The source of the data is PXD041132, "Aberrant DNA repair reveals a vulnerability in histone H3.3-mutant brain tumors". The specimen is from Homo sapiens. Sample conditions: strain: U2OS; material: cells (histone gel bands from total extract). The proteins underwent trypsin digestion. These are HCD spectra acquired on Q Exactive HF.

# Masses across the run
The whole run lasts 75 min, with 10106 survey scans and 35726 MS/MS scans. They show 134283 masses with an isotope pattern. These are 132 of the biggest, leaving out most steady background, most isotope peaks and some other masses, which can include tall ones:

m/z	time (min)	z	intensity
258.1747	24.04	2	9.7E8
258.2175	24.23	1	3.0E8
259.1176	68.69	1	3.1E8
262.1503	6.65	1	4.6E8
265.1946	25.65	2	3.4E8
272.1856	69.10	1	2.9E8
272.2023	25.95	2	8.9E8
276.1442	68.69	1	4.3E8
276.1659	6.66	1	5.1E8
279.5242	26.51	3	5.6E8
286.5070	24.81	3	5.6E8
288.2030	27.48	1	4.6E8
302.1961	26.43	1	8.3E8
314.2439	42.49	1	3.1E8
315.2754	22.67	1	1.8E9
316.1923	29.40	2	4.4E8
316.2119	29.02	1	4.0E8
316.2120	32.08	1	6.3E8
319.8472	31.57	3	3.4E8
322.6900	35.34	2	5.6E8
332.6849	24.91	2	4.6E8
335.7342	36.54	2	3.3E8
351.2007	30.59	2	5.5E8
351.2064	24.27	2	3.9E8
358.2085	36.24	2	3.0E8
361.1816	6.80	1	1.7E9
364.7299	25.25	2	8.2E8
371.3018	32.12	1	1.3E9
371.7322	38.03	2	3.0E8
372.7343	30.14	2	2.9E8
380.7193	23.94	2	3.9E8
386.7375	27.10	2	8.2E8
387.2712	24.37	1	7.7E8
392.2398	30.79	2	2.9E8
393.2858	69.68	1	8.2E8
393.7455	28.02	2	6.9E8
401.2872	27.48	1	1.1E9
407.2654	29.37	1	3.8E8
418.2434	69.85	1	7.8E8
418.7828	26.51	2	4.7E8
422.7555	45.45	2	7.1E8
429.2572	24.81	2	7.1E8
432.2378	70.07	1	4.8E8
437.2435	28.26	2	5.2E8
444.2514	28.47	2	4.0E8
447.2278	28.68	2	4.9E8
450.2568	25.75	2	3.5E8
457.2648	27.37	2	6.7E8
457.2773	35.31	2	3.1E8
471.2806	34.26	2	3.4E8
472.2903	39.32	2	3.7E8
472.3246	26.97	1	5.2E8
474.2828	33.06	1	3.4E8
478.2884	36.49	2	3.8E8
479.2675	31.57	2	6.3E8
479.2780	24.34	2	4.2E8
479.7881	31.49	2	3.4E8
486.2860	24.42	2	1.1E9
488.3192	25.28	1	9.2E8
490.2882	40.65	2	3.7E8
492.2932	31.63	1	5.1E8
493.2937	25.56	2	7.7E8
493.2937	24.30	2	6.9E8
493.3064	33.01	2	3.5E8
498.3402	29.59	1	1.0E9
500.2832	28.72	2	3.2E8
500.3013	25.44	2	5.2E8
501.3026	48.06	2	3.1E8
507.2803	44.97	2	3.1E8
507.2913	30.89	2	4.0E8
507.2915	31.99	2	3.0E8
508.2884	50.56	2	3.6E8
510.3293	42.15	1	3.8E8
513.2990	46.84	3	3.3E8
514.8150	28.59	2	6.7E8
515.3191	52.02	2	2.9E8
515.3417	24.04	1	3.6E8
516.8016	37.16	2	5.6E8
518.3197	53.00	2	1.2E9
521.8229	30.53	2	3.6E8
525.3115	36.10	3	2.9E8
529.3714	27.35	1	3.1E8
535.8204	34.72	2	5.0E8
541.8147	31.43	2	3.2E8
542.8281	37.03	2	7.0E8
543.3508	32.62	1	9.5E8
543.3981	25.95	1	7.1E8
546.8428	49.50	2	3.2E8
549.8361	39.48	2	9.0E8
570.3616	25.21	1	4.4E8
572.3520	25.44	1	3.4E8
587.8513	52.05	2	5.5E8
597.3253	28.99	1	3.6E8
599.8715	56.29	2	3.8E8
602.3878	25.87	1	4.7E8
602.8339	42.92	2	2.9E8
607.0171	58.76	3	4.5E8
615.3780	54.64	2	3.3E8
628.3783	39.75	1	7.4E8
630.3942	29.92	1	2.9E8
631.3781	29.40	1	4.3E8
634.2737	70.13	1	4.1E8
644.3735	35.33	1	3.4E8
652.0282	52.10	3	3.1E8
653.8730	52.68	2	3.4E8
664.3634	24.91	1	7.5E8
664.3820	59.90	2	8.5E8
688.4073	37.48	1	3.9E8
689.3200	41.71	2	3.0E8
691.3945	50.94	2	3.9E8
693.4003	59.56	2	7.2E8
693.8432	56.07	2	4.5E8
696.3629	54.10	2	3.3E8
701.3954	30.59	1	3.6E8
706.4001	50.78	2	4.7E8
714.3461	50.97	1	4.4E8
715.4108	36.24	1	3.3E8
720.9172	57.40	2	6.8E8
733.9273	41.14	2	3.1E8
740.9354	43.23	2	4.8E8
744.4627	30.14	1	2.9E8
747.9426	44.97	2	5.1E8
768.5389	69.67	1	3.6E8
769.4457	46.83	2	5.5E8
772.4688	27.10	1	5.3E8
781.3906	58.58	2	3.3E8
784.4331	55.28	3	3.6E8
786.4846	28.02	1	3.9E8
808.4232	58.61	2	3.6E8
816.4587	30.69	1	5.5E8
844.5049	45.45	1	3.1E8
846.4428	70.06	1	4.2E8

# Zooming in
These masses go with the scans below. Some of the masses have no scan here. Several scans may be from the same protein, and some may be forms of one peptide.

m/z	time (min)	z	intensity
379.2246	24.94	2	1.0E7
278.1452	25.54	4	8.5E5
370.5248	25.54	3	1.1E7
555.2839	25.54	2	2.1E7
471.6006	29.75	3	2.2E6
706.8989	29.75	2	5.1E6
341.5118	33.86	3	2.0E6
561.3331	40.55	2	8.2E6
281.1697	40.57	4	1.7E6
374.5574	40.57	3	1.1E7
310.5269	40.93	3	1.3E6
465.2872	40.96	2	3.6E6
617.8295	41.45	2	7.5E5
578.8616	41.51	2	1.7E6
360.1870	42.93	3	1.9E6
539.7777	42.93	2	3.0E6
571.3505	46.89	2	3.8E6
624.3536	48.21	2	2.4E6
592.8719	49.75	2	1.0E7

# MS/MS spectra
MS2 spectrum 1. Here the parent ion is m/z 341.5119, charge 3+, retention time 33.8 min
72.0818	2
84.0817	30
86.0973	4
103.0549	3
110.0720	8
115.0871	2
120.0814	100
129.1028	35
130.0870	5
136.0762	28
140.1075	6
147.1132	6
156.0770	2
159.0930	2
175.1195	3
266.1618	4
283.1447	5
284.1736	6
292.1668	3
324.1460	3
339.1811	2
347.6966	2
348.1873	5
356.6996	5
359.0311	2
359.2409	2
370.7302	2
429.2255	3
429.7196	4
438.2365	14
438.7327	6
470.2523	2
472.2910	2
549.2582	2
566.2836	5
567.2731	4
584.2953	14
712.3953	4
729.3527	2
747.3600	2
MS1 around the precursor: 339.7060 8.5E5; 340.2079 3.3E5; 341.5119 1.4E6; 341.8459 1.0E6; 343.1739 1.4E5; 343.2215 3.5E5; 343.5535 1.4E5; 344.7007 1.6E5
Likeliest peptide: FYKNWHK
Reliability: firm, 99%
From: Large ribosomal subunit protein uL3 (RPL3, P39023)
Fragment annotation: y1+ at 147.1132, y2+ at 284.1736, y3+ at 470.2523, y4+ at 584.2953, y5+ at 712.3953, y5++ at 356.6996, y6++ at 438.2365, y1-H2O+ at 129.1028, y1-NH3+ at 130.0870, y2-H2O+ at 266.1618, y4-H2O+ at 566.2836, y4-NH3+ at 567.2731, y5-NH3++ at 348.1873, y6-NH3++ at 429.7196, a2+ at 283.1447, internal YK at 292.1668, internal WH at 324.1460, internal KNW at 429.2255, imm(K-NH3) at 84.0817, imm(H) at 110.0720, imm(F) at 120.0814, imm(Y) at 136.0762, imm(W) at 159.0930

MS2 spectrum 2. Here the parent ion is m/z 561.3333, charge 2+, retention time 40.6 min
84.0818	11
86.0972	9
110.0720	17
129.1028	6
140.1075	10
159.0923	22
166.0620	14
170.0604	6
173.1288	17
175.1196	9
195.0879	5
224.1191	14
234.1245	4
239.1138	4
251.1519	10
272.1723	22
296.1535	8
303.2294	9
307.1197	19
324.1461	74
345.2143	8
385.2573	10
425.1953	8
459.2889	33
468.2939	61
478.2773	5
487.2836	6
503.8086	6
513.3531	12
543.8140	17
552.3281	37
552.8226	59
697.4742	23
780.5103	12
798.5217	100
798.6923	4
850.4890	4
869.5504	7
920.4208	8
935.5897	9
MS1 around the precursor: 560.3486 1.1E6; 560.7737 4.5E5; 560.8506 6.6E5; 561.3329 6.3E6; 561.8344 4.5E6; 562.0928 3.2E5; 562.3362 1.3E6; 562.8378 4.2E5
Likeliest peptide: WHTK(+56.03)KLPR
Reliability: good, 85%
From: Large ribosomal subunit protein uL3 (RPL3, P39023) (or a close relative)
Fragment annotation: y1+ at 175.1196, y2+ at 272.1723, y3+ at 385.2573, y4+ at 513.3531, y5+ at 697.4742, y6+ at 798.5217, y7+ at 935.5897, y7++ at 468.2939, b2+ at 324.1461, b3+ at 425.1953, b6+ at 850.4890, y6-H2O+ at 780.5103, y7-H2O++ at 459.2889, a2+ at 296.1535, precursor-H2O++ at 552.3281, precursor-NH3++ at 552.8226, internal HT at 239.1138, imm(K-NH3) at 84.0818, imm(L/I) at 86.0972, imm(H) at 110.0720, imm(W) at 159.0923

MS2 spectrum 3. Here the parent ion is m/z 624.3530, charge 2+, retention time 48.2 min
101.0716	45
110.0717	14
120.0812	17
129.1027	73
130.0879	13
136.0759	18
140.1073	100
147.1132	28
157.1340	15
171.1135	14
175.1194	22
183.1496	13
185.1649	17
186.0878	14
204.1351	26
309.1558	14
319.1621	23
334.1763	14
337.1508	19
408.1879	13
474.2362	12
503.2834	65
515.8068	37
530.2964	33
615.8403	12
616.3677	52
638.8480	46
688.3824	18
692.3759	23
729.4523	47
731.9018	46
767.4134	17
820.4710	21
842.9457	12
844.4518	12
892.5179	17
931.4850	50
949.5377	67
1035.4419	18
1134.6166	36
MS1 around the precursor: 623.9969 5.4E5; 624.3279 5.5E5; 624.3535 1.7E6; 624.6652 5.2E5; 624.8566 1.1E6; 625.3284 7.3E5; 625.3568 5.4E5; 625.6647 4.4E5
Likeliest peptide: IGQGYLIK(+56.03)DGK
Reliability: good, 90%
From: Large ribosomal subunit protein uL3 (RPL3, P39023)
Fragment annotation: y1+ at 147.1132, y2+ at 204.1351, y3+ at 319.1621, y4+ at 503.2834, y5+ at 616.3677, y6+ at 729.4523, y7+ at 892.5179, y8+ at 949.5377, y10+ at 1134.6166, b2+ at 171.1135, y1-H2O+ at 129.1027, y1-NH3+ at 130.0879, y9-H2O++ at 530.2964, precursor-NH3++ at 615.8403, internal GYL at 334.1763, imm(Q) at 101.0716, imm(Y) at 136.0759

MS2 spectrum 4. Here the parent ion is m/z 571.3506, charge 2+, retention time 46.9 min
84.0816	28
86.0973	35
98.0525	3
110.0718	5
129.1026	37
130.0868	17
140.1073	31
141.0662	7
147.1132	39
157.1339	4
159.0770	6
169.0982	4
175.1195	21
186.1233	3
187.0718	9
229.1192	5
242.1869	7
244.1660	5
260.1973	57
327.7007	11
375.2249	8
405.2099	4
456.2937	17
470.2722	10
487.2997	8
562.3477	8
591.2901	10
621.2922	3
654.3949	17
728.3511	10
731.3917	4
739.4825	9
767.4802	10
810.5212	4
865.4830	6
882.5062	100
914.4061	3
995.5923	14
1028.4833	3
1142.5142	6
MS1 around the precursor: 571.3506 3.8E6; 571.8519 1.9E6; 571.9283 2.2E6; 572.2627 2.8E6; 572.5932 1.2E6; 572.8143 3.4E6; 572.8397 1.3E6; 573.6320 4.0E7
Likeliest peptide: RALEK(+56.03)IDLK
Reliability: good, 90%
From: Large ribosomal subunit protein uL3 (RPL3, P39023)
Fragment annotation: y1+ at 147.1132, y2+ at 260.1973, y3+ at 375.2249, b4+ at 470.2722, b5+ at 654.3949, b5++ at 327.7007, b6+ at 767.4802, b7+ at 882.5062, b8+ at 995.5923, y1-H2O+ at 129.1026, y1-NH3+ at 130.0868, y2-H2O+ at 242.1869, b7-NH3+ at 865.4830, a6+ at 739.4825, precursor-H2O++ at 562.3477, internal ID at 229.1192, imm(K-NH3) at 84.0816, imm(L/I) at 86.0973

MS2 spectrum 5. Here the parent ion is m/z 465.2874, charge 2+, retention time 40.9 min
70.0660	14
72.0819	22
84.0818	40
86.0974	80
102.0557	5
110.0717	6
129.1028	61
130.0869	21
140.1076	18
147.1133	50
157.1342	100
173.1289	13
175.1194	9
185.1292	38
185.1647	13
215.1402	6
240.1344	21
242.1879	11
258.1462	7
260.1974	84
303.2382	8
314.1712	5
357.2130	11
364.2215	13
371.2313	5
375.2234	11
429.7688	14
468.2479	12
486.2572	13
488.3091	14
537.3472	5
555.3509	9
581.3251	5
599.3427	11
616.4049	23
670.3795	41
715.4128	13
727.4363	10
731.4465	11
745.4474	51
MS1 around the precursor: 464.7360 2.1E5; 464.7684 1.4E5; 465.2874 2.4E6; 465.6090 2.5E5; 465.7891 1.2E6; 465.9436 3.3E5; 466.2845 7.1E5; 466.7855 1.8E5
Relative to scan 4, this peptide measures about 212.13 Da lighter. Shared peaks include that scan's y1+, y2+ and y3+. Shifted by that mass: scan 4's b6+ to 555.3509 (b5+ here), b7+ to 670.3795 (b6+ here).
Likeliest peptide: ALEKIDLK
Reliability: firm, 99%
From: Large ribosomal subunit protein uL3 (RPL3, P39023)
Fragment annotation: y1+ at 147.1133, y2+ at 260.1974, y3+ at 375.2234, y4+ at 488.3091, y5+ at 616.4049, y6+ at 745.4474, y7++ at 429.7688, b2+ at 185.1292, b3+ at 314.1712, b5+ at 555.3509, b6+ at 670.3795, y1-H2O+ at 129.1028, y1-NH3+ at 130.0869, y2-H2O+ at 242.1879, y3-H2O+ at 357.2130, y6-H2O+ at 727.4363, y6-H2O++ at 364.2215, a2+ at 157.1342, internal EK-H2O at 240.1344, internal EK at 258.1462, internal LEK at 371.2313, internal EKID at 486.2572, imm(K-NH3) at 84.0818, imm(L/I) at 86.0974, imm(E) at 102.0557

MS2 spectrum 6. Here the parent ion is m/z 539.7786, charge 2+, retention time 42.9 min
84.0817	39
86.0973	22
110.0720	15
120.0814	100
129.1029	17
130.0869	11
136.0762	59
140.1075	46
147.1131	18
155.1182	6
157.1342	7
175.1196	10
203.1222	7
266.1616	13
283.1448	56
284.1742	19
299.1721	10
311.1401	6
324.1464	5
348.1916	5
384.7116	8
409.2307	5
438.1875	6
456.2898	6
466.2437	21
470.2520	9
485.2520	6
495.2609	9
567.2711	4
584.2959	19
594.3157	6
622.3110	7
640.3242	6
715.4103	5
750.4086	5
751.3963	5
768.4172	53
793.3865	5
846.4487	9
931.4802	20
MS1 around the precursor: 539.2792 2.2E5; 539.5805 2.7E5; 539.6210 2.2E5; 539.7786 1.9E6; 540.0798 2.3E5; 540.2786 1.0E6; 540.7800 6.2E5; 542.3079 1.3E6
Relative to scan 1, this peptide measures about 56.03 Da heavier. Shared peaks include that scan's y1+, y2+, y3+ and y4+. Shifted by that mass, divided by the ion's charge: that scan's y5+ to 768.4172, y5++ to 384.7116, y6++ to 466.2437.
Likeliest peptide: FYK(+56.03)NWHK
Reliability: good, 90%
From: Large ribosomal subunit protein uL3 (RPL3, P39023)
Fragment annotation: y1+ at 147.1131, y2+ at 284.1742, y3+ at 470.2520, y4+ at 584.2959, y5+ at 768.4172, y5++ at 384.7116, y6+ at 931.4802, y6++ at 466.2437, b2+ at 311.1401, b3+ at 495.2609, y1-H2O+ at 129.1029, y1-NH3+ at 130.0869, y2-H2O+ at 266.1616, y4-NH3+ at 567.2711, y5-NH3+ at 751.3963, a2+ at 283.1448, internal K(+56.03)N at 299.1721, internal WH at 324.1464, internal YK(+56.03) at 348.1916, internal NWH at 438.1875, internal K(+56.03)NW at 485.2520, internal K(+56.03)NWH at 622.3110, imm(K-NH3) at 84.0817, imm(H) at 110.0720, imm(F) at 120.0814, imm(Y) at 136.0762

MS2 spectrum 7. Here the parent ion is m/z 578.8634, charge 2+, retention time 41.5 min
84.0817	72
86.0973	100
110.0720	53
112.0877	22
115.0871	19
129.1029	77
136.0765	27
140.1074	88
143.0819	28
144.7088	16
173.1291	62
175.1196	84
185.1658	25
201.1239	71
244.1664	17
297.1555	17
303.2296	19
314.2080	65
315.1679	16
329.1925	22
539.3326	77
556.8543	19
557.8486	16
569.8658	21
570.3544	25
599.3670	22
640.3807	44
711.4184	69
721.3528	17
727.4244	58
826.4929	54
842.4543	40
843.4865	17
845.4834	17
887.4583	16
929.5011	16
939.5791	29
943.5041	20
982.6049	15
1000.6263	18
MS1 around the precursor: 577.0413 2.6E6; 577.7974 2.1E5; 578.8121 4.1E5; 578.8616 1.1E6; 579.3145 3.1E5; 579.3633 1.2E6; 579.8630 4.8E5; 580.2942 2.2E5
Likeliest peptide: SLLVQTK(+56.03)RR
Reliability: fair, 75%
From: Large ribosomal subunit protein uL3 (RPL3, P39023), if the peptide is right
Fragment annotation: y1+ at 175.1196, b2+ at 201.1239, b3+ at 314.2080, b8+ at 982.6049, y4-NH3+ at 599.3670, y5-NH3+ at 727.4244, y7-NH3+ at 939.5791, a2+ at 173.1291, precursor-NH3++ at 570.3544, imm(L/I) at 86.0973, imm(R-NH3) at 112.0877

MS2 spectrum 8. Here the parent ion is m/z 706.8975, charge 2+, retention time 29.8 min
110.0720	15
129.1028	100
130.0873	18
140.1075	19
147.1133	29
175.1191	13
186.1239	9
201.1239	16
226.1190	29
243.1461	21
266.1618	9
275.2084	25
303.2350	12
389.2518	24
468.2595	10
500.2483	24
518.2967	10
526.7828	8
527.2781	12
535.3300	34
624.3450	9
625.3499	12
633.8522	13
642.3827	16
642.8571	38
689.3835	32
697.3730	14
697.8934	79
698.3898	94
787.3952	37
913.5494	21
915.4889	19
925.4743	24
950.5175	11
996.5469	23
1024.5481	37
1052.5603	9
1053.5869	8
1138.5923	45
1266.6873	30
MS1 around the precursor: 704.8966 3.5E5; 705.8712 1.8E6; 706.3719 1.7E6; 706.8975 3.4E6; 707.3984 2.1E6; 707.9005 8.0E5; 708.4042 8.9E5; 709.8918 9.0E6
Likeliest peptide: EVDRPGSK(+56.03)VNKK
Reliability: good, 90%
From: Large ribosomal subunit protein uL3 (RPL3, P39023)
Fragment annotation: y1+ at 147.1133, y2+ at 275.2084, y3+ at 389.2518, y8+ at 913.5494, y9++ at 535.3300, y11++ at 642.3827, b4+ at 500.2483, b8+ at 925.4743, b9+ at 1024.5481, b10+ at 1138.5923, b11+ at 1266.6873, b11++ at 633.8522, y1-H2O+ at 129.1028, y1-NH3+ at 130.0873, a2+ at 201.1239, a9+ at 996.5469, precursor-H2O++ at 697.8934, precursor-NH3++ at 698.3898, internal NK at 243.1461, internal VDRP at 468.2595

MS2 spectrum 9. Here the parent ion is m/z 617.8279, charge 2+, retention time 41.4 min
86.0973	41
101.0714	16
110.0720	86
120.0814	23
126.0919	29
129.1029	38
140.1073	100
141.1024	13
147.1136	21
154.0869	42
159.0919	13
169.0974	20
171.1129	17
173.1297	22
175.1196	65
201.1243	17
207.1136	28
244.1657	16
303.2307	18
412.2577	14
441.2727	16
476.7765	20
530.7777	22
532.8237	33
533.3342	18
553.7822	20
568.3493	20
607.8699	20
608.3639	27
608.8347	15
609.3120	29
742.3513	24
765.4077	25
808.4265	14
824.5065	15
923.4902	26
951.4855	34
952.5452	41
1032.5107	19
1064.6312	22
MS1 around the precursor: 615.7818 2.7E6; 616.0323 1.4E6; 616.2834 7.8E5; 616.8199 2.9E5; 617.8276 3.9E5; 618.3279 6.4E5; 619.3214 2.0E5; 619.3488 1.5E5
Likeliest peptide: no peptide assigned

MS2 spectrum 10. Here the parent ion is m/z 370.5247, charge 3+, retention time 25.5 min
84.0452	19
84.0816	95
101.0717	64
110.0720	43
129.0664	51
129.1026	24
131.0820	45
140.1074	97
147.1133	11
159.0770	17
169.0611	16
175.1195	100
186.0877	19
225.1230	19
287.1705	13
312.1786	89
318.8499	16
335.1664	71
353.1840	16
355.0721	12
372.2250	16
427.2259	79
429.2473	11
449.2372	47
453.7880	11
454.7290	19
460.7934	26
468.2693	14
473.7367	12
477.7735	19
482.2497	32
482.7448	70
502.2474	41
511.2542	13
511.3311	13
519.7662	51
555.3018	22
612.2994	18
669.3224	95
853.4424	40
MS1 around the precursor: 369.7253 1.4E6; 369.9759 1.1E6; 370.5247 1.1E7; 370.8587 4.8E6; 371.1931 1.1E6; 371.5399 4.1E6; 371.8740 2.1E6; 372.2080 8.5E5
Likeliest peptide: AGQK(+56.03)GYHHR
Reliability: good, 90%
From: Large ribosomal subunit protein uL3 (RPL3, P39023) (or a close relative)
Fragment annotation: y1+ at 175.1195, y2+ at 312.1786, y3+ at 449.2372, y3++ at 225.1230, y4+ at 612.2994, y5+ at 669.3224, y5++ at 335.1664, y6+ at 853.4424, y6++ at 427.2259, y8++ at 519.7662, b2+ at 129.0664, y7-NH3++ at 482.7448, y8-NH3++ at 511.2542, a2+ at 101.0717, internal GQ at 186.0877, imm(Q-NH3) at 84.0452, imm(H) at 110.0720

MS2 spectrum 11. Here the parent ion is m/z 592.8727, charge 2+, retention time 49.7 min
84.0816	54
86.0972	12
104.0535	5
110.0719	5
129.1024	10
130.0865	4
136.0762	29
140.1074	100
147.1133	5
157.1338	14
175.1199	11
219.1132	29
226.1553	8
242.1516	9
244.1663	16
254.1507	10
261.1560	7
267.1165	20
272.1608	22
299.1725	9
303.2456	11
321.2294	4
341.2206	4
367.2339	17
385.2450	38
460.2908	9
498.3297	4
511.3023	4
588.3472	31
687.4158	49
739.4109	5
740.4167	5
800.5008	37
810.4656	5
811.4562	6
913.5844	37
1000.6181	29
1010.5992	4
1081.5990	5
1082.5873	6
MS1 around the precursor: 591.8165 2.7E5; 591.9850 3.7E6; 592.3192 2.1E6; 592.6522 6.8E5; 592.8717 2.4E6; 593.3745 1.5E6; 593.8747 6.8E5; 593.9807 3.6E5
Likeliest peptide: K(+56.03)SLLVQTK(+56.03)R
Reliability: good, 85%
From: Large ribosomal subunit protein uL3 (RPL3, P39023)
Fragment annotation: y1+ at 175.1199, y3+ at 460.2908, y4+ at 588.3472, y5+ at 687.4158, y6+ at 800.5008, y7+ at 913.5844, y8+ at 1000.6181, b2+ at 272.1608, b3+ at 385.2450, b4+ at 498.3297, b2-H2O+ at 254.1507, b3-H2O+ at 367.2339, a1+ at 157.1338, a2+ at 244.1663, internal LVQ at 341.2206, imm(L/I) at 86.0972

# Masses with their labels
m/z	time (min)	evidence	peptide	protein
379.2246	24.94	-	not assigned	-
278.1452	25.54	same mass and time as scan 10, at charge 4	AGQK(+56.03)GYHHR	RPL3 (or a close relative)
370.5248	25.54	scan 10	AGQK(+56.03)GYHHR	RPL3 (or a close relative)
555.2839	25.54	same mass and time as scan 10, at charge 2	AGQK(+56.03)GYHHR	RPL3 (or a close relative)
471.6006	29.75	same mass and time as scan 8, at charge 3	EVDRPGSK(+56.03)VNKK	RPL3
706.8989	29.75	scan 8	EVDRPGSK(+56.03)VNKK	RPL3
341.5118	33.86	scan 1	FYKNWHK	RPL3
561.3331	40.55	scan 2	WHTK(+56.03)KLPR	RPL3 (or a close relative)
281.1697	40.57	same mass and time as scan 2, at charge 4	WHTK(+56.03)KLPR	RPL3 (or a close relative)
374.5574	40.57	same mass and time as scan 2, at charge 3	WHTK(+56.03)KLPR	RPL3 (or a close relative)
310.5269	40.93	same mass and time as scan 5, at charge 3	ALEKIDLK	RPL3
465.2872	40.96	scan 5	ALEKIDLK	RPL3
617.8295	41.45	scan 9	not assigned	-
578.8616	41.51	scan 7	SLLVQTK(+56.03)RR (uncertain)	RPL3, if the peptide is right
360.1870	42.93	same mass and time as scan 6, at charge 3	FYK(+56.03)NWHK	RPL3
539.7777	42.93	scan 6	FYK(+56.03)NWHK	RPL3
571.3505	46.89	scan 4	RALEK(+56.03)IDLK	RPL3
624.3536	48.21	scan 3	IGQGYLIK(+56.03)DGK	RPL3
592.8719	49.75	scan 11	K(+56.03)SLLVQTK(+56.03)R	RPL3

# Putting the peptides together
- Scans 1, 2, 3, 4, 5, 6, 8, 10 and 11: 8 peptides of Large ribosomal subunit protein uL3 (RPL3, P39023). These scans cover residues 59-70, 118-124, 235-242, 269-277, 287-297 and 349-366 of its 403 residues. 2 of the peptides could also come from a close relative. Scan 7 may belong here too.